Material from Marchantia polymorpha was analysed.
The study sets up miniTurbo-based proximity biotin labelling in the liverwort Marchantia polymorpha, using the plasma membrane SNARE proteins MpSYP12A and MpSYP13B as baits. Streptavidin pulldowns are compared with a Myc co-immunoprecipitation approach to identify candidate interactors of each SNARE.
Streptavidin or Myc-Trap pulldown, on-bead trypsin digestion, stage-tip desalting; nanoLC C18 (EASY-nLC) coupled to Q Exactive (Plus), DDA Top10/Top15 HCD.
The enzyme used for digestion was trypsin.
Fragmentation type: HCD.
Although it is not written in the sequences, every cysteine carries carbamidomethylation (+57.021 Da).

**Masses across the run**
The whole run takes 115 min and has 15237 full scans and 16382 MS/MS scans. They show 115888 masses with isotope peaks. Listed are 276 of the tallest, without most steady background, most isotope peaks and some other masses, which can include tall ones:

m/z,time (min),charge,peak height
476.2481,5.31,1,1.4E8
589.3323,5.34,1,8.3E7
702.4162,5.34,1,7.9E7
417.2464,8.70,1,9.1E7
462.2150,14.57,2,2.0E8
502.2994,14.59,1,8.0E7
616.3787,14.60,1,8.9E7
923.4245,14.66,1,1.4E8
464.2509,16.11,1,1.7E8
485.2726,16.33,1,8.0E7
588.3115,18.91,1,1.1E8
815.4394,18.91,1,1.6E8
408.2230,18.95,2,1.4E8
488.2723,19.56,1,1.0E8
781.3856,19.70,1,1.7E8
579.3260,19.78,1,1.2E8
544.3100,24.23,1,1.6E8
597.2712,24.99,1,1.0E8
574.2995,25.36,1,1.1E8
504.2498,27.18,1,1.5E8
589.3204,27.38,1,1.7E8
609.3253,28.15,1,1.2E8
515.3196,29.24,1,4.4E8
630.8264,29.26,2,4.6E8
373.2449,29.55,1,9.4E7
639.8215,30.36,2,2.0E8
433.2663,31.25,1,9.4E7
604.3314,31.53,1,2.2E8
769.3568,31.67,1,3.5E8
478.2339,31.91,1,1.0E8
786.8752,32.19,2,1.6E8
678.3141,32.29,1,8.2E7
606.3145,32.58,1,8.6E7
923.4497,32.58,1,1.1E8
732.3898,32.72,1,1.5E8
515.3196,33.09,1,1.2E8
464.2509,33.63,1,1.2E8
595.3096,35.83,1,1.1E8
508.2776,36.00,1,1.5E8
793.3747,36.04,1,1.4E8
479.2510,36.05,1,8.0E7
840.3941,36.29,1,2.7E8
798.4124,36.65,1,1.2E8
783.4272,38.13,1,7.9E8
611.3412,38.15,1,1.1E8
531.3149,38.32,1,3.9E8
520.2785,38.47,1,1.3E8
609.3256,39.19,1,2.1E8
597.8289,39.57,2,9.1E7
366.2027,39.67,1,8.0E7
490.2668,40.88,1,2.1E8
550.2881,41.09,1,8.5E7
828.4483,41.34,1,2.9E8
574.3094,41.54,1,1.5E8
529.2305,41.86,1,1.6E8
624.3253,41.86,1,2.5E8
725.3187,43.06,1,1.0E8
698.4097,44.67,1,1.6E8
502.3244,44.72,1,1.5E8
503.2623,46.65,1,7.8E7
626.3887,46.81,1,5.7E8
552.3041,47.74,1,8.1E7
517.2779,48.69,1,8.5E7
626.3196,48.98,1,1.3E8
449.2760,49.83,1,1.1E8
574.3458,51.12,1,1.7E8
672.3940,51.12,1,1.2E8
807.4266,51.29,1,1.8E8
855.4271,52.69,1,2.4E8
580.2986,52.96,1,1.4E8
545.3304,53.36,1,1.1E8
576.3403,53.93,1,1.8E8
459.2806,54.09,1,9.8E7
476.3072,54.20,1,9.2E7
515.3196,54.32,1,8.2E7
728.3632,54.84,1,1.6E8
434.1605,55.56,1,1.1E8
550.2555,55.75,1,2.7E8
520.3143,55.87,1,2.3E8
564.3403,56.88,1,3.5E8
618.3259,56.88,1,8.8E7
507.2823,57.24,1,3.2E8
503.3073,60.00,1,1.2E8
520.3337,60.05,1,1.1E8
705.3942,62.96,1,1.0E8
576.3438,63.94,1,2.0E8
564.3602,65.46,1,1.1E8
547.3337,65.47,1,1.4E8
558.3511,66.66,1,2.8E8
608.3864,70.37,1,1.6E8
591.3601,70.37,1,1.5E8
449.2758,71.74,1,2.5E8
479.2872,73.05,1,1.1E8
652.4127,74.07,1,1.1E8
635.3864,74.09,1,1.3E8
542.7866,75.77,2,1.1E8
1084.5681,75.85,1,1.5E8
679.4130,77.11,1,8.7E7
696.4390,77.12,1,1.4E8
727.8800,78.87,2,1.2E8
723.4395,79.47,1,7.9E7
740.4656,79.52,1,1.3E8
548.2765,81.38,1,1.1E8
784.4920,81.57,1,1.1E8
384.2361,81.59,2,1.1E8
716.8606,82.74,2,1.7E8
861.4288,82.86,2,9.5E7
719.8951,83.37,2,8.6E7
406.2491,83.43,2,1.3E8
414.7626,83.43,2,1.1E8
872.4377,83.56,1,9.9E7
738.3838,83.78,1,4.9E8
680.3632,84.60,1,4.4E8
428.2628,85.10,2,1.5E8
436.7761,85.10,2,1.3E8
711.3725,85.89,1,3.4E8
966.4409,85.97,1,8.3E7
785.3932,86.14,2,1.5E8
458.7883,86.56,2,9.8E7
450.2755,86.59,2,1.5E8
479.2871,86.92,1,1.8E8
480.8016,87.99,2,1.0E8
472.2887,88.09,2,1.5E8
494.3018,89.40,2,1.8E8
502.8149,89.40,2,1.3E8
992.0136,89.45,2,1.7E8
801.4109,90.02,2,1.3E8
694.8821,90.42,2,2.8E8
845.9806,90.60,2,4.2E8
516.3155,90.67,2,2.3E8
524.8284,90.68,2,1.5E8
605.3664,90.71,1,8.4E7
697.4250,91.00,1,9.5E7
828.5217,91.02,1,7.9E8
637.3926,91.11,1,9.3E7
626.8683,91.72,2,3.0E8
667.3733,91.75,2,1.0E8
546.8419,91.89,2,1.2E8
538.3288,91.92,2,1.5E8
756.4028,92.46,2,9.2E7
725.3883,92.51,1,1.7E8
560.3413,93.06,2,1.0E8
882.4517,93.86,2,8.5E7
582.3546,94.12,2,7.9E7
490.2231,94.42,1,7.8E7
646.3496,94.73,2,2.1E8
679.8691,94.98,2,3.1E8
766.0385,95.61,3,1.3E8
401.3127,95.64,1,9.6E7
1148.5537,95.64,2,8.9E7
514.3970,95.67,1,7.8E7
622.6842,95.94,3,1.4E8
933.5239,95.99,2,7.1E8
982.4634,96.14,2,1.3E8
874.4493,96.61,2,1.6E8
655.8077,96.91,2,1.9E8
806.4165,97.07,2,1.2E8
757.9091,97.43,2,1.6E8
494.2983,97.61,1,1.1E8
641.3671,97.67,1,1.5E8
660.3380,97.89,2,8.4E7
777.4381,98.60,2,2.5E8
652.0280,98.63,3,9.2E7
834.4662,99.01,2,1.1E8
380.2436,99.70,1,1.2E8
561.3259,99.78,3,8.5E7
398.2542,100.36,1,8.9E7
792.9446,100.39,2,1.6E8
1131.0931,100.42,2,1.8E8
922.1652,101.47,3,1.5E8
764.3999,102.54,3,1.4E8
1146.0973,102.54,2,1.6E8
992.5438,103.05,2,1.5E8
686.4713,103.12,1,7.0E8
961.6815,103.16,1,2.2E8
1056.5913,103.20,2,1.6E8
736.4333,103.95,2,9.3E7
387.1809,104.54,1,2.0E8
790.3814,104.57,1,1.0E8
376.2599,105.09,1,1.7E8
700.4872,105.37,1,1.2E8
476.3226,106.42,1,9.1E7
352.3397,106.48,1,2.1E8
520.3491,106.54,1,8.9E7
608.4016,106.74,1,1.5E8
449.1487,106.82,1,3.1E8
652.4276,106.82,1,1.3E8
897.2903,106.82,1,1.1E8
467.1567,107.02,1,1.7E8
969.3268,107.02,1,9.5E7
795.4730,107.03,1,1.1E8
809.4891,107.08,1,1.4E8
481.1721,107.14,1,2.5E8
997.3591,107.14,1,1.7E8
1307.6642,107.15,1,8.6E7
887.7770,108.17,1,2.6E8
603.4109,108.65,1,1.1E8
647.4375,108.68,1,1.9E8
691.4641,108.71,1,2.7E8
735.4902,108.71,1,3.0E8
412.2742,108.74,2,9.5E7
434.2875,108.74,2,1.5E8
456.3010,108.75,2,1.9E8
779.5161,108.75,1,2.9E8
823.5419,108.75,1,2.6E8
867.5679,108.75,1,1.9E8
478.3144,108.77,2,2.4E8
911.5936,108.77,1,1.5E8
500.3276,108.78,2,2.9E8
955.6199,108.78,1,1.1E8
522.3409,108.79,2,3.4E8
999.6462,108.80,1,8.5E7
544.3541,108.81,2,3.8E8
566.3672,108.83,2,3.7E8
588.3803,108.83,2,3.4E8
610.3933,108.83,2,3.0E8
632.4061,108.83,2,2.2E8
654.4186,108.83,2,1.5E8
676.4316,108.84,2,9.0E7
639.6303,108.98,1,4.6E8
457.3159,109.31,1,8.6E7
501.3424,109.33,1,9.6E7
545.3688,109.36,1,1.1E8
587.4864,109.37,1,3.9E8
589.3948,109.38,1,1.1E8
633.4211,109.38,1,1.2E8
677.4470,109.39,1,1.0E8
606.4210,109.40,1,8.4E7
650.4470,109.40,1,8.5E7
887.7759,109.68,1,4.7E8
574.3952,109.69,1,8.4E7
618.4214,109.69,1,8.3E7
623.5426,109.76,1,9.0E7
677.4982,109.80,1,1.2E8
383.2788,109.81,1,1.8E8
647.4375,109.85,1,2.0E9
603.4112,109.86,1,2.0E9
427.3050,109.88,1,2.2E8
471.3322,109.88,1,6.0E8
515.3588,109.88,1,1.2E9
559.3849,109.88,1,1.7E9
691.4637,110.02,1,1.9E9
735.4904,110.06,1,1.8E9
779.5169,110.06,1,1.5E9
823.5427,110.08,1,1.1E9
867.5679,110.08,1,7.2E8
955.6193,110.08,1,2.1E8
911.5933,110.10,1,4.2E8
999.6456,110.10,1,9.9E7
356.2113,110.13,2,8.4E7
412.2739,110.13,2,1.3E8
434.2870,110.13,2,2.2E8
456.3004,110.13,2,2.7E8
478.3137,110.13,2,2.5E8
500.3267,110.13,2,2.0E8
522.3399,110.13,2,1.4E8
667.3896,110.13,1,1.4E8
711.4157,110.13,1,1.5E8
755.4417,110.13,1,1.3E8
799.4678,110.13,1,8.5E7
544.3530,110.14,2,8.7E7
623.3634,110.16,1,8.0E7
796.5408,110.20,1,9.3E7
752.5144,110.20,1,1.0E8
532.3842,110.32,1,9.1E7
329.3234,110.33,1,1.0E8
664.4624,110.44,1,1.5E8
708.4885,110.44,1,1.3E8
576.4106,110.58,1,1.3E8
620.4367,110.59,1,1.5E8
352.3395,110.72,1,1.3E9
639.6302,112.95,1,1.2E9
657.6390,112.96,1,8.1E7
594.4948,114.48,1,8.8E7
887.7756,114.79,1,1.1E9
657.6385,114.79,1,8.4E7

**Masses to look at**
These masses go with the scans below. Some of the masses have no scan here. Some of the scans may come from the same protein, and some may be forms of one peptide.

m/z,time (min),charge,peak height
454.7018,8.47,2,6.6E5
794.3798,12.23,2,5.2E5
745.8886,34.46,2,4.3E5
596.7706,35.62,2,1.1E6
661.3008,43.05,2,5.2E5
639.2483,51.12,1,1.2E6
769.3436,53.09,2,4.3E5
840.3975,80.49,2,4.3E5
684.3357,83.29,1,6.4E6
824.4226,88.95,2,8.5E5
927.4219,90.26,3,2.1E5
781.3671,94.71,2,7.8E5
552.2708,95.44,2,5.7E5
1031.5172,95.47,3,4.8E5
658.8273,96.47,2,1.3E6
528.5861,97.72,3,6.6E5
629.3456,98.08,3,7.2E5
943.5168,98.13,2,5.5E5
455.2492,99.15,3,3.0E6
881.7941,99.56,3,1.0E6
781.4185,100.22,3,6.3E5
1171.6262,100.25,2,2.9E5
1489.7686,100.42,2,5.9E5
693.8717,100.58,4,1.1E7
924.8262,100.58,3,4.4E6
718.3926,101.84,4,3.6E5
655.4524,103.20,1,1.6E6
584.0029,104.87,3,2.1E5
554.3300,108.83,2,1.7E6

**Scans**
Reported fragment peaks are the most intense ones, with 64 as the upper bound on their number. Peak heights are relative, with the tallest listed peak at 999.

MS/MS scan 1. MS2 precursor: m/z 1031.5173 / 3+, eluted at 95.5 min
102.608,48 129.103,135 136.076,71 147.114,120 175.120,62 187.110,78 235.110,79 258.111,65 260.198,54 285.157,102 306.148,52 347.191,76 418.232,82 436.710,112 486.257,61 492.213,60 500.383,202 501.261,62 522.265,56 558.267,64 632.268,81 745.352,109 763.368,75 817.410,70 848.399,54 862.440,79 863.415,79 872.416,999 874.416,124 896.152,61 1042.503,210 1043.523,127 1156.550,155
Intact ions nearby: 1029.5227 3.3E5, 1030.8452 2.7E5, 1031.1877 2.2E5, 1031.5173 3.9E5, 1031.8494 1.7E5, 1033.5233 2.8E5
Match: AYAGEGTIVNSSLVSSGVELNGLPNNEAAEK selected as M+2
Certainty: 90%
Not ruled out: none
Protein: leucine--tRNA ligase (Mp_3g22600, A0AAF6B3N6)
Matched peaks: {"129.103": "y1-H2O", "136.076": "immonium Y", "147.114": "y1", "187.110": "int VS", "235.110": "b2", "258.111": "int AGE", "285.157": "int LNG", "306.148": "b3", "347.191": "y3", "418.232": "y4", "436.710": "y8^2+", "492.213": "b5", "632.268": "b7-H2O", "745.352": "b8-H2O", "763.368": "b8", "862.440": "b9", "872.416": "y8", "1042.503": "y10", "1156.550": "y11"}

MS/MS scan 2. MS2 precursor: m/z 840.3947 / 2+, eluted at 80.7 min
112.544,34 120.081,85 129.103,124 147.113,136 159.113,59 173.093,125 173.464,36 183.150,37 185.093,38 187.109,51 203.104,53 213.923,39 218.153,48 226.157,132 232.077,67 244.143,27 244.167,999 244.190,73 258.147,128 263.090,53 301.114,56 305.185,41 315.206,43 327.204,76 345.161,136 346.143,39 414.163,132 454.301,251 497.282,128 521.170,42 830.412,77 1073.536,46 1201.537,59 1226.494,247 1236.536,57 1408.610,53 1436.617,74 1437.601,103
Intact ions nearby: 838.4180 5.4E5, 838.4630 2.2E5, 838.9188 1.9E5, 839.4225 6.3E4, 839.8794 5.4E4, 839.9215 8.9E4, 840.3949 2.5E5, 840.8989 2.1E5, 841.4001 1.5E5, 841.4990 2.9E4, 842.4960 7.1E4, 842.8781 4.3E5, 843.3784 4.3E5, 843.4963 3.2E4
Match: (ac)-AANDLEGHSSSDPIPK
Certainty: 90%
Not ruled out: none
Protein: Nudix hydrolase domain-containing protein (AXG93_1617s1230, A0A176W6P6)
Matched peaks: {"129.103": "y1-H2O", "147.113": "y1", "185.093": "b2", "226.157": "y2-H2O", "244.167": "y2", "301.114": "int AND", "414.163": "b4", "454.301": "y4", "1226.494": "b12", "1436.617": "b14"}

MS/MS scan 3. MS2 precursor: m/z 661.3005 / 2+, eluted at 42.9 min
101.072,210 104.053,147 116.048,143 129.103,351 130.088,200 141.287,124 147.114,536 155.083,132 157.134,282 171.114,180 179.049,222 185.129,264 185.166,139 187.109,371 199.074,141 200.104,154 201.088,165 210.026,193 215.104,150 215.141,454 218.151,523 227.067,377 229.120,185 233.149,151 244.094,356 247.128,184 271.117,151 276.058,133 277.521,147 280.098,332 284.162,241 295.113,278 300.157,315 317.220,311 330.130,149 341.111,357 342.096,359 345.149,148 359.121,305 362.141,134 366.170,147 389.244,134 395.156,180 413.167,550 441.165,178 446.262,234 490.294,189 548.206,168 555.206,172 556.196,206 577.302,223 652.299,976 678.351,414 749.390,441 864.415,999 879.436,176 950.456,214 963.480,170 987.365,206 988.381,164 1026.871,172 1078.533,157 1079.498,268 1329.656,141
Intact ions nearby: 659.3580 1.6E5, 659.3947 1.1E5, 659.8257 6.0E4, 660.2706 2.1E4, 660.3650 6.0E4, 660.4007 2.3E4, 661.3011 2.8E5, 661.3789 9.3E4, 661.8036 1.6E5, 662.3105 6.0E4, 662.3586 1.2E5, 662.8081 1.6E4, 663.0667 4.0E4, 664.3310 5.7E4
Match: QDDVDATMEVAK
Certainty: 99%
Not ruled out: none
Protein: 26S proteasome non-ATPase regulatory subunit 2 homolog (AXG93_1513s1070, A0A176WAY2)
Matched peaks: {"101.072": "a1", "104.053": "immonium M", "129.103": "y1-H2O", "130.088": "y1-NH3", "147.114": "y1", "171.114": "int VA", "187.109": "int DV-CO", "215.104": "int DV", "218.151": "y2", "227.067": "b2-NH3", "229.120": "int EV", "244.094": "b2", "300.157": "int EVA", "317.220": "y3", "330.130": "int DDV", "341.111": "b3-H2O", "342.096": "b3-NH3", "359.121": "b3", "362.141": "int TME", "441.165": "b4-NH3", "446.262": "y4", "555.206": "b5-H2O", "556.196": "b5-NH3", "577.302": "y5", "652.299": "p-H2O^2+", "678.351": "y6", "749.390": "y7", "864.415": "y8", "963.480": "y9", "987.365": "b9-H2O"}

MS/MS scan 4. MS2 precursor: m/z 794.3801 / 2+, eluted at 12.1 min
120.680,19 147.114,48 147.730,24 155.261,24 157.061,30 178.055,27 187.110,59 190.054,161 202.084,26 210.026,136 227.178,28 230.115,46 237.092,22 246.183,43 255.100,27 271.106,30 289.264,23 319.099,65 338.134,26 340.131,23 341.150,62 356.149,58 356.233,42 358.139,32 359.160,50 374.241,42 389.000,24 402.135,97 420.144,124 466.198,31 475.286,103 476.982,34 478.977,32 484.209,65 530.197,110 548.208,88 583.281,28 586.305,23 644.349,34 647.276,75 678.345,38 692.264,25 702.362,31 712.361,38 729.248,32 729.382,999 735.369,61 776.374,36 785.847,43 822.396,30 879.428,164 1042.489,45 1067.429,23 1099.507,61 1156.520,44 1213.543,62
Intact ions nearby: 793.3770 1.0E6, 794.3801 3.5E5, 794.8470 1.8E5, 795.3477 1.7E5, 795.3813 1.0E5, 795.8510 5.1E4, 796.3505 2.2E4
Match: no peptide assigned
Several fragments fit a peptide of similar m/z: GGSSSGGGYGSGGGGSSSVK/2 at m/z 794.85, with y1 147.114, y2 246.183, y8 678.345, y10 822.396, y13 1099.507, y14 1156.520, y15 1213.543

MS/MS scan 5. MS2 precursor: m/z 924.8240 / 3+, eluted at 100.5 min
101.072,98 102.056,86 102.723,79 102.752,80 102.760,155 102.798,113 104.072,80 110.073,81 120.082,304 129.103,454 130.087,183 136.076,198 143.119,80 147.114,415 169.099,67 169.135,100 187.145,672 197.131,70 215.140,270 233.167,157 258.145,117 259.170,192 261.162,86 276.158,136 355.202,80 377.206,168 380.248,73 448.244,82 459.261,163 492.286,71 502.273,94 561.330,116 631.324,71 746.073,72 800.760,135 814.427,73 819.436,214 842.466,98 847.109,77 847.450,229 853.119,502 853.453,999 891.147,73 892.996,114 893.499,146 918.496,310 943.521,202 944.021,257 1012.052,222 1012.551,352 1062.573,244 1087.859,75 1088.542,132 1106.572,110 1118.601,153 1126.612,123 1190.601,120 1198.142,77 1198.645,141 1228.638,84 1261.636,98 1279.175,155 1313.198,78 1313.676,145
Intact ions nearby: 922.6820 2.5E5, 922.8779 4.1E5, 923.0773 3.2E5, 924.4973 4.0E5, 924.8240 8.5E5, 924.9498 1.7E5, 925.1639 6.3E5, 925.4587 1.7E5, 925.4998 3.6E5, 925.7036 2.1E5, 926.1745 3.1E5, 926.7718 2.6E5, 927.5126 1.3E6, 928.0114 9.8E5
Match: TITGFQTHTTPVLLATGDRAELATEK selected as M+1
Certainty: 99%
Not ruled out: none
Protein: 26S proteasome non-ATPase regulatory subunit 2 homolog (AXG93_1513s1070, A0A176WAY2)
Matched peaks: {"101.072": "immonium Q", "102.056": "immonium E", "110.073": "immonium H", "120.082": "immonium F", "129.103": "y1-H2O", "130.087": "y1-NH3", "147.114": "y1", "187.145": "a2", "197.131": "b2-H2O", "215.140": "b2", "258.145": "y2-H2O", "276.158": "y2", "355.202": "b4-H2O", "377.206": "y3", "448.244": "y4", "459.261": "y8^2+", "502.273": "b5-H2O", "561.330": "y5", "631.324": "y12^2+", "819.436": "y23^3+", "842.466": "y16^2+", "853.119": "y24^3+", "853.453": "y24^3+ M+1", "892.996": "y17^2+", "893.499": "y17^2+ M+1", "918.496": "p-H2O^3+", "943.521": "y18^2+", "944.021": "y18^2+ M+1", "1012.052": "y19^2+", "1012.551": "y19^2+ M+1", "1062.573": "y20^2+", "1088.542": "b10", "1126.612": "y21^2+", "1190.601": "y11", "1198.142": "b23^2+", "1198.645": "b23^2+ M+1", "1228.638": "y23^2+", "1261.636": "y12", "1279.175": "y24^2+", "1313.198": "b25^2+"}

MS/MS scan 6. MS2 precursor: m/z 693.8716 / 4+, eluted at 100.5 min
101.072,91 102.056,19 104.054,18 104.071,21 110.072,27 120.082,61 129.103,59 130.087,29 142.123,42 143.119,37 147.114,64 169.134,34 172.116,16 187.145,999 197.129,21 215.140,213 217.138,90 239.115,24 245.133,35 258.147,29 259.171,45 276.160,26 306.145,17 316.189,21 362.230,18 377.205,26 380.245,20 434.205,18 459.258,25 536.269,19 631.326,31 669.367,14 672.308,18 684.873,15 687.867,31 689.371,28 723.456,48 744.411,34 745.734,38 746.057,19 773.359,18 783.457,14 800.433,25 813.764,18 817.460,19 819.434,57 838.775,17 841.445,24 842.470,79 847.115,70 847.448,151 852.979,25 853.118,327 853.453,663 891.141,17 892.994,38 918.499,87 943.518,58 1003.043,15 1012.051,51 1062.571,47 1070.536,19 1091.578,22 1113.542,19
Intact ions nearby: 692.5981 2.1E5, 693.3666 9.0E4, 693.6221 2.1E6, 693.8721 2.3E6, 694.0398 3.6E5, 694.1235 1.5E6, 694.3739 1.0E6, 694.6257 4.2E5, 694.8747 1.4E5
Match: TITGFQTHTTPVLLATGDRAELATEK selected as M+1
Certainty: 99%
Not ruled out: none
Protein: 26S proteasome non-ATPase regulatory subunit 2 homolog (AXG93_1513s1070, A0A176WAY2)
Matched peaks: {"101.072": "immonium Q", "102.056": "immonium E", "110.072": "immonium H", "120.082": "immonium F", "129.103": "y1-H2O", "130.087": "y1-NH3", "147.114": "y1", "187.145": "a2", "197.129": "b2-H2O", "215.140": "b2", "239.115": "int TH", "258.147": "y2-H2O", "276.160": "y2", "306.145": "int TGF", "316.189": "b3", "377.205": "y3", "434.205": "int TGFQ", "459.258": "y8^2+", "631.326": "y12^2+", "687.867": "y13^2+", "689.371": "p-NH3^4+", "744.411": "y14^2+", "800.433": "y22^3+", "819.434": "y23^3+", "842.470": "y16^2+", "853.118": "y24^3+", "853.453": "y24^3+ M+1", "892.994": "y17^2+", "943.518": "y18^2+", "1003.043": "y19-H2O^2+", "1012.051": "y19^2+", "1062.571": "y20^2+", "1070.536": "b10-H2O"}

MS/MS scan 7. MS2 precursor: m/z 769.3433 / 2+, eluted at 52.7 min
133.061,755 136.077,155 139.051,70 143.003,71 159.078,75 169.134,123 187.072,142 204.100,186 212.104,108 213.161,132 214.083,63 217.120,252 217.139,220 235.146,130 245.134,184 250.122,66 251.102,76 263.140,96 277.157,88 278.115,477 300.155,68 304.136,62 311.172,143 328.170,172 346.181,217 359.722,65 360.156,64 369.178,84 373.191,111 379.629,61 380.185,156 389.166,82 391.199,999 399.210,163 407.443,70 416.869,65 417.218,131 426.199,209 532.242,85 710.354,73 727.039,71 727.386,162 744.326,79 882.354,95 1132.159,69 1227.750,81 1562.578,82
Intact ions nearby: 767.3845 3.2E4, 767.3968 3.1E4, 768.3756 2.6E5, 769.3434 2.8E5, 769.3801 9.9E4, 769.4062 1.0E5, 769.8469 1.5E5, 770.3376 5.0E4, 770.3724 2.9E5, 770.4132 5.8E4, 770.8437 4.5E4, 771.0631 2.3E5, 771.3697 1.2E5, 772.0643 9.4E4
Match: LMTAPNVDSSSGSSAN
Certainty: 90%
Not ruled out: none
Protein: 26S proteasome non-ATPase regulatory subunit 2 homolog (AXG93_1513s1070, A0A176WAY2)
Matched peaks: {"133.061": "y1", "187.072": "y2-NH3", "204.100": "y2", "217.139": "a2", "245.134": "b2", "304.136": "int MTA", "311.172": "int PNV", "328.170": "b3-H2O", "346.181": "b3", "360.156": "y4-H2O", "389.166": "int VDSS", "399.210": "b4-H2O", "417.218": "b4", "426.199": "int PNVD", "710.354": "b7-NH3", "727.386": "b7"}

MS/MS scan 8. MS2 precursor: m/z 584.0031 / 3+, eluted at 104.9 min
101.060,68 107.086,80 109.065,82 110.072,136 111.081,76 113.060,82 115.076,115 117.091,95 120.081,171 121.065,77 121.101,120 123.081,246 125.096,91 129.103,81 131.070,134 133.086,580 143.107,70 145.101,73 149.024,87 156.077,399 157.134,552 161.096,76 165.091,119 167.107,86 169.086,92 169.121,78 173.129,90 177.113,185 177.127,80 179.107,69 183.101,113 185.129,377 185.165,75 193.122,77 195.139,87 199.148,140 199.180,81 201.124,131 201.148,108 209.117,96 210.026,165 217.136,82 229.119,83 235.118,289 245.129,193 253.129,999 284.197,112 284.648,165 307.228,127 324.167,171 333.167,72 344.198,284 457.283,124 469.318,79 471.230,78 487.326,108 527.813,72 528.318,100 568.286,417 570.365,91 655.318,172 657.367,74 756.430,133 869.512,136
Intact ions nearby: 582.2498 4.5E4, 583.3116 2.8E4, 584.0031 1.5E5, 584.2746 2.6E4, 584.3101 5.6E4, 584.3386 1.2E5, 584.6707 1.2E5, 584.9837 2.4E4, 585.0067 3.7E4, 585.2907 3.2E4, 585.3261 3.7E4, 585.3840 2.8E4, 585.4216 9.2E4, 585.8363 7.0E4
Match: AIVEPFVLLLSPFAPH
Certainty: 99%
Not ruled out: none
Protein: leucine--tRNA ligase (Mp_3g22600, A0AAF6B3N6)
Matched peaks: {"110.072": "immonium H", "120.081": "immonium F", "156.077": "y1", "157.134": "a2", "173.129": "int LS-CO", "185.129": "b2", "201.124": "int LS", "229.119": "int VE", "235.118": "y2-H2O", "245.129": "int PF", "253.129": "y2", "284.197": "b3", "284.648": "y5^2+", "324.167": "y3", "344.198": "int PFV", "457.283": "int PFVL", "471.230": "y4", "568.286": "y5", "570.365": "int PFVLL", "655.318": "y6", "756.430": "b7", "869.512": "b8"}

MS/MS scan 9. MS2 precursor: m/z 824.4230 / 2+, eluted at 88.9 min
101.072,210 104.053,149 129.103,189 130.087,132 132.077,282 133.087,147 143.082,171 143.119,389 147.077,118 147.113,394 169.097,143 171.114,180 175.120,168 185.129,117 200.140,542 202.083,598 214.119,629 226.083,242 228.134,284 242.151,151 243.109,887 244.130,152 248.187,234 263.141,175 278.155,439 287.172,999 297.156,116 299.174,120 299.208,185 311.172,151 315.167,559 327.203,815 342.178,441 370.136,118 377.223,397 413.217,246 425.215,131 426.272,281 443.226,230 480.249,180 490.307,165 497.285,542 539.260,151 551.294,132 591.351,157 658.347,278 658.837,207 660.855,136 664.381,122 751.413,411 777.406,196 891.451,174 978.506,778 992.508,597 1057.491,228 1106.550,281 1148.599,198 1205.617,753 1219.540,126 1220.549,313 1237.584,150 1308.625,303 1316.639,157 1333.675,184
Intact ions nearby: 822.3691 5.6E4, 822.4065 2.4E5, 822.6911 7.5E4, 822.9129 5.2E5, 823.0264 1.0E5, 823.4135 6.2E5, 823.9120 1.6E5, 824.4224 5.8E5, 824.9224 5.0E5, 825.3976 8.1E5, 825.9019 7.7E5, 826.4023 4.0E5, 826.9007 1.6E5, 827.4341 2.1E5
Match: SGGIQGGISNGETIVMK
Certainty: 99%
Not ruled out: none
Protein: Chorismate synthase (AXG93_1154s1170, A0A176WSY8)
Matched peaks: {"101.072": "immonium Q", "104.053": "immonium M", "129.103": "y1-H2O", "130.087": "y1-NH3", "147.113": "y1", "202.083": "b3", "228.134": "int GGI", "243.109": "int QGG", "278.155": "y2", "287.172": "a4", "297.156": "b4-H2O", "299.174": "int GIQ", "315.167": "b4", "377.223": "y3", "425.215": "b5-H2O", "443.226": "b5", "490.307": "y4", "539.260": "b7-H2O", "591.351": "y5", "658.347": "y13-H2O^2+", "658.837": "y13-NH3^2+", "891.451": "y8", "1057.491": "b12", "1148.599": "y11", "1205.617": "y12", "1316.639": "y13-NH3", "1333.675": "y13"}

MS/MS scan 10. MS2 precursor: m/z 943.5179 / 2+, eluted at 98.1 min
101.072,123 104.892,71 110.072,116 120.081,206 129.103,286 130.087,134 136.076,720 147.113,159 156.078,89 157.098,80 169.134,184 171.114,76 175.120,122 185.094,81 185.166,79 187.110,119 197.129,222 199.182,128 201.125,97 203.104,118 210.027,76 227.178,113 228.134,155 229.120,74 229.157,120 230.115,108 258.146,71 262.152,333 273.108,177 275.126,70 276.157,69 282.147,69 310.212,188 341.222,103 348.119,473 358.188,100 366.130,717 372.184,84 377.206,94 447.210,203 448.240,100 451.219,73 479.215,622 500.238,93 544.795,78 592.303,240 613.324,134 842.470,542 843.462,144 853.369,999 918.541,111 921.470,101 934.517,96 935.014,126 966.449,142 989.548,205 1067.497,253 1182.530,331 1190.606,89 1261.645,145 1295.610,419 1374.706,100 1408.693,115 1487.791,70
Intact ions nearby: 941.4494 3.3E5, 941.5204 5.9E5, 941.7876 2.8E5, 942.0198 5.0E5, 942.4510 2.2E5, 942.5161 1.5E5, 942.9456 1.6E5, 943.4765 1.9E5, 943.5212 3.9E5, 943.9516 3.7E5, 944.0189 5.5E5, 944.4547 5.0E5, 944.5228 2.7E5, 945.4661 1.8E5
Match: TTPVLLATGDRAELATEK
Certainty: 99%
Not ruled out: none
Protein: 26S proteasome non-ATPase regulatory subunit 2 homolog (AXG93_1513s1070, A0A176WAY2)
Matched peaks: {"129.103": "y1-H2O", "130.087": "y1-NH3", "147.113": "y1", "185.094": "b2-H2O", "203.104": "b2", "258.146": "y2-H2O", "276.157": "y2", "282.147": "b3-H2O", "377.206": "y3", "448.240": "y4", "842.470": "y16^2+", "934.517": "p-H2O^2+", "935.014": "p-NH3^2+", "1190.606": "y11", "1261.645": "y12", "1374.706": "y13", "1487.791": "y14"}

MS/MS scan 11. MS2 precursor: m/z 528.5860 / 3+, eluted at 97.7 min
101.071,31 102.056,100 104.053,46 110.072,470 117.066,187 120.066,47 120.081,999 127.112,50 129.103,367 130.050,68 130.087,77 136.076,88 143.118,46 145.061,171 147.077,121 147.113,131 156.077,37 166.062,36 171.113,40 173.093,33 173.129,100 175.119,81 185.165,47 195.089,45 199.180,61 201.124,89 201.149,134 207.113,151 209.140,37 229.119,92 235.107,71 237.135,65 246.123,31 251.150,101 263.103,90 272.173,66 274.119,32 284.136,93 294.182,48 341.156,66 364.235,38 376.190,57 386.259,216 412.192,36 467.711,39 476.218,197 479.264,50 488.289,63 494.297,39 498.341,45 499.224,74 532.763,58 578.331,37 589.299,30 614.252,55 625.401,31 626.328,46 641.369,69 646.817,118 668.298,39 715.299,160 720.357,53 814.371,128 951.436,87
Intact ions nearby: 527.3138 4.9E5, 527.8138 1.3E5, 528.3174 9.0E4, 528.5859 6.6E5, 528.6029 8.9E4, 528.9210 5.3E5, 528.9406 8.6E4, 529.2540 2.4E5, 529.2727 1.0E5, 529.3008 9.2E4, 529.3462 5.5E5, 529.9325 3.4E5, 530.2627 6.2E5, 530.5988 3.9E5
Match: GSFDIIHVTDSAGHQ
Certainty: 99%
Not ruled out: none
Protein: 40S ribosomal protein S4 (AXG93_2167s1280, A0A176W437)
Matched peaks: {"101.071": "immonium Q", "110.072": "immonium H", "117.066": "a2", "120.081": "immonium F", "130.050": "y1-NH3", "145.061": "b2", "147.077": "y1", "173.129": "int VT-CO", "195.089": "int GH", "201.124": "int VT", "207.113": "int SF-CO", "209.140": "int HV-CO", "229.119": "int DI", "235.107": "int SF", "237.135": "int HV", "251.150": "int IH", "263.103": "int FD", "274.119": "b3-H2O", "284.136": "y2", "341.156": "y3", "364.235": "int IIH", "376.190": "int FDI", "412.192": "y4", "467.711": "y9-NH3^2+", "476.218": "y9^2+", "479.264": "int DIIH", "499.224": "y5", "532.763": "y10^2+", "589.299": "y11^2+", "614.252": "y6", "646.817": "y12^2+", "715.299": "y7", "720.357": "y13^2+", "814.371": "y8", "951.436": "y9"}

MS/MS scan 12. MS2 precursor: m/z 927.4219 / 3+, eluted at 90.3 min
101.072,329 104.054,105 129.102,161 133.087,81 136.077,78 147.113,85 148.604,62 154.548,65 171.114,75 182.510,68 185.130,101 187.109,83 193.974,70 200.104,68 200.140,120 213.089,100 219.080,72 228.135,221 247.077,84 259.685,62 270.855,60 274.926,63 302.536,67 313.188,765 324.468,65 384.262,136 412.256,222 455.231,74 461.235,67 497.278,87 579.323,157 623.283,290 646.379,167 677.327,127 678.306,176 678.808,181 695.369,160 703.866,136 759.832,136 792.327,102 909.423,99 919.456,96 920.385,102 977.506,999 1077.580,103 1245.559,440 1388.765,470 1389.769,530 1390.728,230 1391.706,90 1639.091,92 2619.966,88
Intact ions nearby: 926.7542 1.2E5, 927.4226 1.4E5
Match: MDSSADLDKASNAVQPDIQDSEANEK selected as M+2
Certainty: 60%
Not ruled out: anything else - 40%
Protein: Magnesium transporter (AXG93_2528s1060, A0A176WQ46), if the peptide is right
Matched peaks: {"101.072": "immonium Q", "104.054": "immonium M", "129.102": "y1-H2O", "147.113": "y1", "219.080": "a2", "247.077": "b2", "461.235": "y4", "623.283": "y11^2+", "678.306": "y12-H2O^2+", "678.808": "y12-H2O^2+ M+1", "1245.559": "y11"}

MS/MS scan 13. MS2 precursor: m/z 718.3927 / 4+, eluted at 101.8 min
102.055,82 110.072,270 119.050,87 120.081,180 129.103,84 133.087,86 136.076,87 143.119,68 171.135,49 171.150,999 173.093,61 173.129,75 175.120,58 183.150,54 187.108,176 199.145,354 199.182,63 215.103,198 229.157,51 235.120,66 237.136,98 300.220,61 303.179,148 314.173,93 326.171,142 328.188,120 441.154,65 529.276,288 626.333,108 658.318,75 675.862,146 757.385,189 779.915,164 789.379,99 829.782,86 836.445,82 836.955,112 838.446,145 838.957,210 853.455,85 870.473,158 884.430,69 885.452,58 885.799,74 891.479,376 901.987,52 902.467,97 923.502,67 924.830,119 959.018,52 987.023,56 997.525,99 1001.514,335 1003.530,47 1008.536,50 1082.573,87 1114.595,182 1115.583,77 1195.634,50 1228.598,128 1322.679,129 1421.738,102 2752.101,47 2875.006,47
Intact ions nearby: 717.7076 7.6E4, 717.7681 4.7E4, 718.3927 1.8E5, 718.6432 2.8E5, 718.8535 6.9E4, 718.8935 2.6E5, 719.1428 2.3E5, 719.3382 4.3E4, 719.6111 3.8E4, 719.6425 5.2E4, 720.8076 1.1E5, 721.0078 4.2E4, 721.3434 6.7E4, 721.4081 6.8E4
Match: VVDAIRPTTELPLDVHLMIVEPEQR
Certainty: 99%
Not ruled out: none
Protein: ribulose-phosphate 3-epimerase (AXG93_763s1190, A0A176WRD6)
Matched peaks: {"102.055": "immonium E", "110.072": "immonium H", "171.150": "a2", "175.120": "y1", "187.108": "int VD-CO", "199.145": "b2", "215.103": "int VD", "237.136": "int VH", "303.179": "y2", "314.173": "b3", "326.171": "int PLD", "328.188": "int LDV", "529.276": "y4", "626.333": "y10^2+", "658.318": "y5", "675.862": "y11^2+", "757.385": "y6", "838.446": "y14^2+", "870.473": "y7", "891.479": "y23^3+", "1001.514": "y8", "1114.595": "y9"}

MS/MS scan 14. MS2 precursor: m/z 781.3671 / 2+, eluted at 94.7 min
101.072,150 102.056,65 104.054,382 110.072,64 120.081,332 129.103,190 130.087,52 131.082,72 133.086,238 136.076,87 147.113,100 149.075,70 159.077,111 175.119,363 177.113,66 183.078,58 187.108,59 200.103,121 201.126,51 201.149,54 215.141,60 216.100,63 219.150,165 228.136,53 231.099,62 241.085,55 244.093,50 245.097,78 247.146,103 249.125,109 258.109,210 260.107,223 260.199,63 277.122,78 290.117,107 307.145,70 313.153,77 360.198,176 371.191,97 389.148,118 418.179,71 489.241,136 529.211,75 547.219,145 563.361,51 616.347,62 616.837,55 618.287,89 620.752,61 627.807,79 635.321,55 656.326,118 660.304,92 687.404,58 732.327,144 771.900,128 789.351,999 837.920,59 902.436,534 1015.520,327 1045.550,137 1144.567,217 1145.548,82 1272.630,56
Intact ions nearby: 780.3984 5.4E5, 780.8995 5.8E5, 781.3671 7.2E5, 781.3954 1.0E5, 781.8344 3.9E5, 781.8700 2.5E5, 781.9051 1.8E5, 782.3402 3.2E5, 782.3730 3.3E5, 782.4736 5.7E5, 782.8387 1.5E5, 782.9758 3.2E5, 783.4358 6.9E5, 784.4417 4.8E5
Match: SAMQELLGNEEGQR
Certainty: 99%
Not ruled out: none
Protein: Elongation factor G, mitochondrial (Mp_1g01140, A0AAF6AK77)
Matched peaks: {"101.072": "immonium Q", "102.056": "immonium E", "104.054": "immonium M", "131.082": "a2", "159.077": "b2", "175.119": "y1", "216.100": "int NE-CO", "244.093": "int NE", "258.109": "int QE", "260.107": "int MQ", "290.117": "b3", "360.198": "y3", "371.191": "int QEL", "389.148": "int MQE", "418.179": "b4", "489.241": "y4", "529.211": "b5-H2O", "547.219": "b5", "618.287": "y5", "627.807": "y11-H2O^2+", "660.304": "b6", "732.327": "y6", "789.351": "y7", "902.436": "y8", "1015.520": "y9", "1144.567": "y10", "1272.630": "y11"}

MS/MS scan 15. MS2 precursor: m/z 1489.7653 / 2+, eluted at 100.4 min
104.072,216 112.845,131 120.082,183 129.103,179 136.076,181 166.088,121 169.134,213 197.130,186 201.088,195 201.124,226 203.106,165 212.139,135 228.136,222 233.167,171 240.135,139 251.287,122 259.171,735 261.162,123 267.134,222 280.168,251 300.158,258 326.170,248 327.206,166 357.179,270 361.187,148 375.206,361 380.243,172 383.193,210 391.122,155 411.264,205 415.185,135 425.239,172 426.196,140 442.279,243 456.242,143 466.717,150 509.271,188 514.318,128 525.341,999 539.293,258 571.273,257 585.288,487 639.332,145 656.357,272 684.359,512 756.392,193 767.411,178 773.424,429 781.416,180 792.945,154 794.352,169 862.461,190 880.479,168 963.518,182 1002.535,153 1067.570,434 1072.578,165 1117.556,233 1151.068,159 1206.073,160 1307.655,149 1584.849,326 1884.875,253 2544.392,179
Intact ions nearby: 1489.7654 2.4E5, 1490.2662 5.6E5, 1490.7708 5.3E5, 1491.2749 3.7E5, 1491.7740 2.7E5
Match: GVAEVDLPVTLPEIDDFTPTGTGEPPLAK
Certainty: 90%
Not ruled out: none
Protein: leucine--tRNA ligase (Mp_3g22600, A0AAF6B3N6)
Matched peaks: {"120.082": "immonium F", "129.103": "a2", "201.124": "y2-NH3", "228.136": "b3", "300.158": "int VAE", "326.170": "int DLP", "357.179": "b4", "411.264": "y4-NH3", "415.185": "int AEVD", "425.239": "int VDLP", "456.242": "b5", "525.341": "y5", "571.273": "b6", "684.359": "b7", "781.416": "b8", "862.461": "b9-H2O", "880.479": "b9", "963.518": "b10-H2O", "1067.570": "y11"}

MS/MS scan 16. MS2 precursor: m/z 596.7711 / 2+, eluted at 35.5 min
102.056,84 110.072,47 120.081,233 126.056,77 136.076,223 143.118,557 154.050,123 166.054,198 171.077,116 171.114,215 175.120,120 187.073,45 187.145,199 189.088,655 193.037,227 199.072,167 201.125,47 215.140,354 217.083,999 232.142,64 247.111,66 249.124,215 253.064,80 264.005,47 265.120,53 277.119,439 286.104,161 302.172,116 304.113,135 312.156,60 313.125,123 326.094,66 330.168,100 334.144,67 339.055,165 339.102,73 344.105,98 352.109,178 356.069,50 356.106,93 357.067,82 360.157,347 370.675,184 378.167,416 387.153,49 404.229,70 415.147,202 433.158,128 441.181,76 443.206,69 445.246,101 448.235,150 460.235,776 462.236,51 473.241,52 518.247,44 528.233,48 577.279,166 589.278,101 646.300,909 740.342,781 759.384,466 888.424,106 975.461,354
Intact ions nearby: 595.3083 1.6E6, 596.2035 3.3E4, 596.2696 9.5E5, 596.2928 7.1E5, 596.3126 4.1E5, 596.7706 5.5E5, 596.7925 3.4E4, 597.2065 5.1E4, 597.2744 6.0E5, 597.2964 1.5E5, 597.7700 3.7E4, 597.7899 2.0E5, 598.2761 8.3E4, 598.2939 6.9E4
Match: SESELGEPMGR selected as M+1
Certainty: 99%
Not ruled out: none
Protein: 26S proteasome non-ATPase regulatory subunit 2 homolog (AXG93_1513s1070, A0A176WAY2)
Matched peaks: {"102.056": "immonium E", "143.118": "int LG-CO", "171.114": "int LG", "175.120": "y1", "187.073": "int GE", "189.088": "a2", "199.072": "b2-H2O", "217.083": "b2", "232.142": "y2", "286.104": "b3-H2O", "304.113": "b3", "312.156": "int SEL-H2O", "330.168": "int SEL", "415.147": "b4-H2O", "433.158": "b4", "443.206": "y4-NH3", "460.235": "y4", "528.233": "b5-H2O", "589.278": "y5", "646.300": "y6", "759.384": "y7", "888.424": "y8", "975.461": "y9"}

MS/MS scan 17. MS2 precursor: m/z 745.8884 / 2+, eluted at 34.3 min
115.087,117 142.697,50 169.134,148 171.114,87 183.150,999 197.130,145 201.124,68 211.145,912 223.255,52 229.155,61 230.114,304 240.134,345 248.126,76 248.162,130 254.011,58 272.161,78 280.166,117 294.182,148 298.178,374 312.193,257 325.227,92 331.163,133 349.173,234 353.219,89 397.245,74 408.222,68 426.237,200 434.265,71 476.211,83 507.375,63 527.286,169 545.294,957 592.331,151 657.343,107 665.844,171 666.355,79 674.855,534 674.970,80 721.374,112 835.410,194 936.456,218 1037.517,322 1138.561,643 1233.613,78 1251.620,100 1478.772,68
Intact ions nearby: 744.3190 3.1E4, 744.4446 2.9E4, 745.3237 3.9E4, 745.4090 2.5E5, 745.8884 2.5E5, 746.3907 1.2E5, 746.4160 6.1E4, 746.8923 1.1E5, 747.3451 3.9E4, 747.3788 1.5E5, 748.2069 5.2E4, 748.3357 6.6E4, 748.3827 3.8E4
Match: AAPITTTNETGSVTK
Certainty: 99%
Not ruled out: none
Protein: Uncharacterized protein (MARPO_0026s0006, A0A2R6XAK9)
Matched peaks: {"115.087": "a2", "240.134": "b3", "248.162": "y2", "294.182": "int PIT-H2O", "312.193": "int PIT", "353.219": "b4", "434.265": "y4", "592.331": "y6", "665.844": "y13-H2O^2+", "674.855": "y13^2+", "721.374": "y7", "835.410": "y8", "936.456": "y9", "1037.517": "y10", "1138.561": "y11", "1233.613": "y12-H2O", "1251.620": "y12"}

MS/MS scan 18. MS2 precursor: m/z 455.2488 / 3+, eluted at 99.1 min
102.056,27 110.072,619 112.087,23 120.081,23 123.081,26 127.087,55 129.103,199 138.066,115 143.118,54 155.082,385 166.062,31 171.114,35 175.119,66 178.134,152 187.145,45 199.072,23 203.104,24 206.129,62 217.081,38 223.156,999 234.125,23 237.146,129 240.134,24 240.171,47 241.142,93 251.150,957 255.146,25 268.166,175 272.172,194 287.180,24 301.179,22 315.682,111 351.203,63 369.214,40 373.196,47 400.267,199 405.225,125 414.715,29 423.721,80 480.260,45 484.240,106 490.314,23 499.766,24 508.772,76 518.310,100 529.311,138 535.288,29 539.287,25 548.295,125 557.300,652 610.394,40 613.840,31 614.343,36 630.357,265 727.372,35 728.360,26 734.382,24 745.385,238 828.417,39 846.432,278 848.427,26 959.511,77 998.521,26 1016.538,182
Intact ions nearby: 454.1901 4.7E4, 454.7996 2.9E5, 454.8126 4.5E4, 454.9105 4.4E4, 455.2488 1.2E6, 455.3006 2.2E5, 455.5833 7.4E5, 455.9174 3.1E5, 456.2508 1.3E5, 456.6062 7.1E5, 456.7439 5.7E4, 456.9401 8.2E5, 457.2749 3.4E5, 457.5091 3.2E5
Match: HLPGLTDTEKPR
Certainty: 99%
Not ruled out: none
Protein: 40S ribosomal protein S6 (AXG93_4316s1390, A0A176VUQ7)
Matched peaks: {"102.056": "immonium E", "110.072": "immonium H", "112.087": "immonium R-NH3", "127.087": "int PG-CO", "143.118": "int GL-CO", "155.082": "int PG", "171.114": "int GL", "175.119": "y1", "199.072": "int TD-H2O", "217.081": "int TD", "223.156": "a2", "251.150": "b2", "255.146": "y2-NH3", "268.166": "int LPG", "272.172": "y2", "301.179": "b6-H2O^2+", "315.682": "y5^2+", "369.214": "int PGLT", "373.196": "y6^2+", "400.267": "y3", "405.225": "b4", "414.715": "y7-H2O^2+", "423.721": "y7^2+", "480.260": "y8^2+", "484.240": "int PGLTD", "490.314": "a5", "499.766": "y9-H2O^2+", "508.772": "y9^2+", "518.310": "b5", "529.311": "y4", "548.295": "y10-H2O^2+", "557.300": "y10^2+", "613.840": "y11^2+", "614.343": "y11^2+ M+1", "630.357": "y5", "727.372": "y6-H2O", "728.360": "y6-NH3", "734.382": "b7", "745.385": "y6", "828.417": "y7-H2O", "846.432": "y7", "959.511": "y8", "998.521": "y9-H2O", "1016.538": "y9"}

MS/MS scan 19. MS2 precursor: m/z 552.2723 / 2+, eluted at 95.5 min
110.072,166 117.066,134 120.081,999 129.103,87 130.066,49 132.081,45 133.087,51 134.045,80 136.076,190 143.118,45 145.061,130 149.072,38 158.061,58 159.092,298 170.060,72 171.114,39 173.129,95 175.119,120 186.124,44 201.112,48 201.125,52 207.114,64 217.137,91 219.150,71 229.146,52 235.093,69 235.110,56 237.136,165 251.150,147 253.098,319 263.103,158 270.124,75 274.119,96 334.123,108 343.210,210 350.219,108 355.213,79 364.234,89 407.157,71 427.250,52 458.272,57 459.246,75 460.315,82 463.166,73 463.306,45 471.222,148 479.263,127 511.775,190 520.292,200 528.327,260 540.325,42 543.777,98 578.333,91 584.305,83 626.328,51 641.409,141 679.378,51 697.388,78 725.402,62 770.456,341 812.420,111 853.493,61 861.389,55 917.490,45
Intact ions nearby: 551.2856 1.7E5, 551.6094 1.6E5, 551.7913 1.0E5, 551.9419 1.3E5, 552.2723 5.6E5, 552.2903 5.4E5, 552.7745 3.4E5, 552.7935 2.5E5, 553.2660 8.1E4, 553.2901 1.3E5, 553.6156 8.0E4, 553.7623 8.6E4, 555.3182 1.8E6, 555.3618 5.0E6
Compared with scan 11, this peptide measures about 480.21 Da lighter. Shared peaks include that scan's b2. Moved by the same mass: that scan's y6 to 134.045 (y1 here), y7 to 235.093 (y2 here), y9 to 471.222 (y4 here).
Match: GSFDIIHVTD
Certainty: 99%
Not ruled out: none
Protein: 40S ribosomal protein S4 (AXG93_2167s1280, A0A176W437)
Matched peaks: {"110.072": "immonium H", "117.066": "a2", "120.081": "immonium F", "134.045": "y1", "145.061": "b2", "235.093": "y2", "274.119": "b3-H2O", "350.219": "int IHV", "364.234": "int IIH", "407.157": "b4", "463.306": "int IIHV", "471.222": "y4", "479.263": "int DIIH", "584.305": "y5", "679.378": "y6-H2O", "697.388": "y6", "812.420": "y7"}

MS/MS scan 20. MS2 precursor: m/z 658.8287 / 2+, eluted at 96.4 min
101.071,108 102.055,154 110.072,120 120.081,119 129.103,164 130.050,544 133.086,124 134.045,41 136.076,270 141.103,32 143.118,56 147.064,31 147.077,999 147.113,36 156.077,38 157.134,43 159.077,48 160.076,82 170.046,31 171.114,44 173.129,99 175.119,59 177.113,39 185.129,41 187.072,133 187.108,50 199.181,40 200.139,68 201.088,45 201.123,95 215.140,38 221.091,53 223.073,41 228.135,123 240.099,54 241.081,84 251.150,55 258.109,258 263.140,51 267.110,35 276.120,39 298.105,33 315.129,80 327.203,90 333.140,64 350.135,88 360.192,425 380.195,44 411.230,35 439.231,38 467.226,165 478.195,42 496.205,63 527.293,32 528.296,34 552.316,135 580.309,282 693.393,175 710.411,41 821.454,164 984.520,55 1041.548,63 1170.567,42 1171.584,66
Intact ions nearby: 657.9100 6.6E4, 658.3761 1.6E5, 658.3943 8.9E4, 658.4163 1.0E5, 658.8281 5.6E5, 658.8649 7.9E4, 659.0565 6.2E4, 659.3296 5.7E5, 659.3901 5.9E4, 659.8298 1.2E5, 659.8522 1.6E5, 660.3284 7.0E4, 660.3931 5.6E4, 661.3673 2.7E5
Match: SLEHLLQYGEQ
Certainty: 99%
Not ruled out: none
Protein: 26S proteasome non-ATPase regulatory subunit 2 homolog (AXG93_1513s1070, A0A176WAY2)
Matched peaks: {"101.071": "immonium Q", "102.055": "immonium E", "110.072": "immonium H", "130.050": "y1-NH3", "136.076": "immonium Y", "147.077": "y1", "159.077": "int GE-CO", "173.129": "a2", "187.072": "int GE", "201.123": "b2", "221.091": "int YG", "251.150": "int HL", "258.109": "y2-H2O", "267.110": "int EH", "276.120": "y2", "315.129": "y3-H2O", "333.140": "y3", "350.135": "int YGE", "380.195": "int LEH", "411.230": "b7^2+", "439.231": "a4", "467.226": "b4", "478.195": "y4-H2O", "496.205": "y4", "552.316": "a5", "580.309": "b5", "693.393": "b6", "821.454": "b7", "984.520": "b8"}

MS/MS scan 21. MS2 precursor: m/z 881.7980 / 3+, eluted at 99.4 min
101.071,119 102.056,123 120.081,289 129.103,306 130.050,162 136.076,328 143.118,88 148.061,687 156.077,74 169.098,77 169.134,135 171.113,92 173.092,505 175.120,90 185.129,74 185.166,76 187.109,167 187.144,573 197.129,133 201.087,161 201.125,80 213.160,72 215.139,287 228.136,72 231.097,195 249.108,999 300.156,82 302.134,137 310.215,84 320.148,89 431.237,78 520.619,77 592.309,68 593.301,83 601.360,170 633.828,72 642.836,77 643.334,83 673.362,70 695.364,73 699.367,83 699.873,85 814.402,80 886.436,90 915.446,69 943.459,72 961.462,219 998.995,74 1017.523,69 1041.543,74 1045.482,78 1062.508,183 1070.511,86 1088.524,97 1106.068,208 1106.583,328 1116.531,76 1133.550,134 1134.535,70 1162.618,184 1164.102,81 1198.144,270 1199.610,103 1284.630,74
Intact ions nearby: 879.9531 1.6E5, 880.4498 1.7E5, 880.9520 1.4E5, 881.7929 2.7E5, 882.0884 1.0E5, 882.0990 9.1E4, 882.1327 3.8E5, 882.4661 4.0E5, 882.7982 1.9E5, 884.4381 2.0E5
Match: TITGFQTHTTPVLLATGDRAELATE
Certainty: 90%
Not ruled out: none
Protein: 26S proteasome non-ATPase regulatory subunit 2 homolog (AXG93_1513s1070, A0A176WAY2)
Matched peaks: {"101.071": "immonium Q", "102.056": "immonium E", "120.081": "immonium F", "130.050": "y1-H2O", "148.061": "y1", "173.092": "int AT", "185.129": "int LA", "185.166": "int VL-CO", "187.144": "a2", "197.129": "b2-H2O", "201.087": "int AE", "213.160": "int VL", "215.139": "b2", "231.097": "y2-H2O", "249.108": "y2", "300.156": "int TTP", "302.134": "y3-H2O", "310.215": "int PVL", "320.148": "y3", "593.301": "b11^2+", "633.828": "b12-H2O^2+", "642.836": "b12^2+", "643.334": "b12^2+ M+1", "699.367": "b13^2+", "699.873": "b13^2+ M+1", "886.436": "b8", "943.459": "y9-H2O", "961.462": "y9", "1041.543": "b20^2+", "1045.482": "y10-NH3", "1062.508": "y10", "1070.511": "b10-H2O", "1088.524": "b10", "1106.068": "b21^2+", "1116.531": "y11-NH3", "1133.550": "y11", "1162.618": "b22^2+", "1198.144": "b23^2+"}

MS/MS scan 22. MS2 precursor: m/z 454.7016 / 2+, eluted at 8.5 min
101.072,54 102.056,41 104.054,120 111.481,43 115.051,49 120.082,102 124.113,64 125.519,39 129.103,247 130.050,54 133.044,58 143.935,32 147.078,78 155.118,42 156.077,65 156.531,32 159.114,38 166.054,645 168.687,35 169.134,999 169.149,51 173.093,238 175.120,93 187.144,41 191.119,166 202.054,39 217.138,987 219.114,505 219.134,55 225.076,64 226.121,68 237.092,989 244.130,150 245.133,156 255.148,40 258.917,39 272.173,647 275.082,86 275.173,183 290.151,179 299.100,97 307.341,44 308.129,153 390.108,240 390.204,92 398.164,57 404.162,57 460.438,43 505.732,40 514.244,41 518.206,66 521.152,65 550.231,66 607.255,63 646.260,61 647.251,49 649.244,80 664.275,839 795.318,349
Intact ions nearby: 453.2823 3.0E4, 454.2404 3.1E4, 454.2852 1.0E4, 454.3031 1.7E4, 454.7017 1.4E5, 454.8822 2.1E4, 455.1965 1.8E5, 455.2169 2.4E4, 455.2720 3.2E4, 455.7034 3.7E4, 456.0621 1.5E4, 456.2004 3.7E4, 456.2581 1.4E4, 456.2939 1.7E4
Match: IMGGCDKQ
Certainty: 99%
Not ruled out: none
Protein: 40S ribosomal protein S6 (AXG93_4316s1390, A0A176VUQ7)
Matched peaks: {"101.072": "immonium Q", "104.054": "immonium M", "130.050": "y1-NH3", "133.044": "immonium C(cam)", "147.078": "y1", "217.138": "a2", "245.133": "b2", "275.082": "int GGC", "275.173": "y2", "390.108": "int GGCD", "390.204": "y3", "398.164": "y7^2+", "404.162": "int CDK", "550.231": "y4", "607.255": "y5", "646.260": "y6-H2O", "647.251": "y6-NH3", "664.275": "y6", "795.318": "y7"}

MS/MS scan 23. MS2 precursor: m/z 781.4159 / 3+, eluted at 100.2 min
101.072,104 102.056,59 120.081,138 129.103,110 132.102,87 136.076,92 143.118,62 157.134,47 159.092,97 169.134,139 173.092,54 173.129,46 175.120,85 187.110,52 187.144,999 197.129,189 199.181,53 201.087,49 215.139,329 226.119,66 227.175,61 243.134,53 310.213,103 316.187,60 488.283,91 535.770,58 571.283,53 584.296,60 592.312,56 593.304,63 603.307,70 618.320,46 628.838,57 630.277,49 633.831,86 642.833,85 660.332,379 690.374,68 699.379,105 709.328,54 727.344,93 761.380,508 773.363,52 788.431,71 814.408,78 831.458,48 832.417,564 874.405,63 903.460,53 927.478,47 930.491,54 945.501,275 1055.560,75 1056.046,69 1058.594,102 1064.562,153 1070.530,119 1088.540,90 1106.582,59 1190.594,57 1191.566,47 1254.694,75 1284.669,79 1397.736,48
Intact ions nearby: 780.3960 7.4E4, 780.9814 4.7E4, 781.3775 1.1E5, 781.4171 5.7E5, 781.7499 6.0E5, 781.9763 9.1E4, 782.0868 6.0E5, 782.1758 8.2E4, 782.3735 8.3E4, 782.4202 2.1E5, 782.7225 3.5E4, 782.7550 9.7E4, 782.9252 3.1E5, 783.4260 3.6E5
Against scan 21, the neutral mass is about 301.15 Da lighter. Recurring here: that scan's b2, b10, b11^2+, b12^2+ and b13^2+. Shifted by that mass: that scan's y11 to 832.417 (y8 here).
Match: TITGFQTHTTPVLLATGDRAEL
Certainty: 99%
Not ruled out: none
Protein: 26S proteasome non-ATPase regulatory subunit 2 homolog (AXG93_1513s1070, A0A176WAY2)
Matched peaks: {"101.072": "immonium Q", "102.056": "immonium E", "120.081": "immonium F", "132.102": "y1", "173.092": "int AT", "187.144": "a2", "197.129": "b2-H2O", "199.181": "int LL-CO", "201.087": "int AE", "215.139": "b2", "227.175": "int LL", "243.134": "y2-H2O", "310.213": "int PVL", "316.187": "b3", "488.283": "y4", "535.770": "b10-H2O^2+", "584.296": "b11-H2O^2+", "593.304": "b11^2+", "603.307": "y5", "633.831": "b12-H2O^2+", "642.833": "b12^2+", "660.332": "y6", "690.374": "b13-H2O^2+", "699.379": "b13^2+", "761.380": "y7", "788.431": "y15-H2O^2+", "814.408": "y8-H2O", "832.417": "y8", "945.501": "y9", "1055.560": "y20-H2O^2+", "1056.046": "y20-NH3^2+", "1058.594": "y10", "1064.562": "y20^2+", "1070.530": "b10-H2O", "1088.540": "b10", "1284.669": "b12", "1397.736": "b13"}

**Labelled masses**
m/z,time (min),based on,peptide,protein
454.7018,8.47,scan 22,IMGGCDKQ,40S ribosomal protein S6 (A0A176VUQ7)
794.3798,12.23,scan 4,no label,-
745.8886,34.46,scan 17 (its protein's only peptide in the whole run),AAPITTTNETGSVTK,Uncharacterized protein (A0A2R6XAK9) (rests on one peptide)
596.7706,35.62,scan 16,SESELGEPMGR selected as M+1,26S proteasome non-ATPase regulatory subunit 2 homolog (A0A176WAY2)
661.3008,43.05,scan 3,QDDVDATMEVAK,26S proteasome non-ATPase regulatory subunit 2 homolog (A0A176WAY2)
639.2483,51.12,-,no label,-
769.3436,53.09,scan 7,LMTAPNVDSSSGSSAN,26S proteasome non-ATPase regulatory subunit 2 homolog (A0A176WAY2)
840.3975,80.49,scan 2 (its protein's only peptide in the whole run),(ac)-AANDLEGHSSSDPIPK,Nudix hydrolase domain-containing protein (A0A176W6P6) (rests on one peptide)
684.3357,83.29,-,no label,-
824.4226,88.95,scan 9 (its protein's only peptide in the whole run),SGGIQGGISNGETIVMK,Chorismate synthase (A0A176WSY8) (rests on one peptide)
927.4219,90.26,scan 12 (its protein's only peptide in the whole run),MDSSADLDKASNAVQPDIQDSEANEK selected as M+2 (uncertain),"Magnesium transporter (A0A176WQ46), if the peptide is right (rests on one peptide)"
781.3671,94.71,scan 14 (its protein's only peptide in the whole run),SAMQELLGNEEGQR,"Elongation factor G, mitochondrial (A0AAF6AK77) (rests on one peptide)"
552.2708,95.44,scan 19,GSFDIIHVTD,40S ribosomal protein S4 (A0A176W437)
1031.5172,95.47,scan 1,AYAGEGTIVNSSLVSSGVELNGLPNNEAAEK selected as M+2,leucine--tRNA ligase (A0AAF6B3N6)
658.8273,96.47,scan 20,SLEHLLQYGEQ,26S proteasome non-ATPase regulatory subunit 2 homolog (A0A176WAY2)
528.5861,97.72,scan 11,GSFDIIHVTDSAGHQ,40S ribosomal protein S4 (A0A176W437)
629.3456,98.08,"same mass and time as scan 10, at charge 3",TTPVLLATGDRAELATEK,26S proteasome non-ATPase regulatory subunit 2 homolog (A0A176WAY2)
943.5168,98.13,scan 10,TTPVLLATGDRAELATEK,26S proteasome non-ATPase regulatory subunit 2 homolog (A0A176WAY2)
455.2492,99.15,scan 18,HLPGLTDTEKPR,40S ribosomal protein S6 (A0A176VUQ7)
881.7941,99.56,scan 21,TITGFQTHTTPVLLATGDRAELATE,26S proteasome non-ATPase regulatory subunit 2 homolog (A0A176WAY2)
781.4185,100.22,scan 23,TITGFQTHTTPVLLATGDRAEL,26S proteasome non-ATPase regulatory subunit 2 homolog (A0A176WAY2)
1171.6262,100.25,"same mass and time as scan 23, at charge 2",TITGFQTHTTPVLLATGDRAEL,26S proteasome non-ATPase regulatory subunit 2 homolog (A0A176WAY2)
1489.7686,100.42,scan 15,GVAEVDLPVTLPEIDDFTPTGTGEPPLAK,leucine--tRNA ligase (A0AAF6B3N6)
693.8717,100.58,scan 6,TITGFQTHTTPVLLATGDRAELATEK selected as M+1,26S proteasome non-ATPase regulatory subunit 2 homolog (A0A176WAY2)
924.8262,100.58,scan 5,TITGFQTHTTPVLLATGDRAELATEK selected as M+1,26S proteasome non-ATPase regulatory subunit 2 homolog (A0A176WAY2)
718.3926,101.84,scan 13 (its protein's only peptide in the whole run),VVDAIRPTTELPLDVHLMIVEPEQR,ribulose-phosphate 3-epimerase (A0A176WRD6) (rests on one peptide)
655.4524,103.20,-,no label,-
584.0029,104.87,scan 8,AIVEPFVLLLSPFAPH,leucine--tRNA ligase (A0AAF6B3N6)
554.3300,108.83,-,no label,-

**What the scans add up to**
- Scans 1, 8 and 15: 3 peptides of leucine--tRNA ligase (Mp_3g22600, A0AAF6B3N6). These scans cover residues 519-549, 596-624 and 911-926 of its 1019 residues.
- Scans 3, 5, 6, 7, 10, 16, 20, 21 and 23: 8 peptides of 26S proteasome non-ATPase regulatory subunit 2 homolog (AXG93_1513s1070, A0A176WAY2). These scans cover residues 395-410, 560-570, 584-595, 755-765 and 957-982 of its 1009 residues.
- Scans 11 and 19: 2 peptides of 40S ribosomal protein S4 (AXG93_2167s1280, A0A176W437). These scans cover residues 203-217 of its 263 residues.
- Scans 18 and 22: 2 peptides of 40S ribosomal protein S6 (AXG93_4316s1390, A0A176VUQ7). These scans cover residues 86-93 and 156-167 of its 282 residues.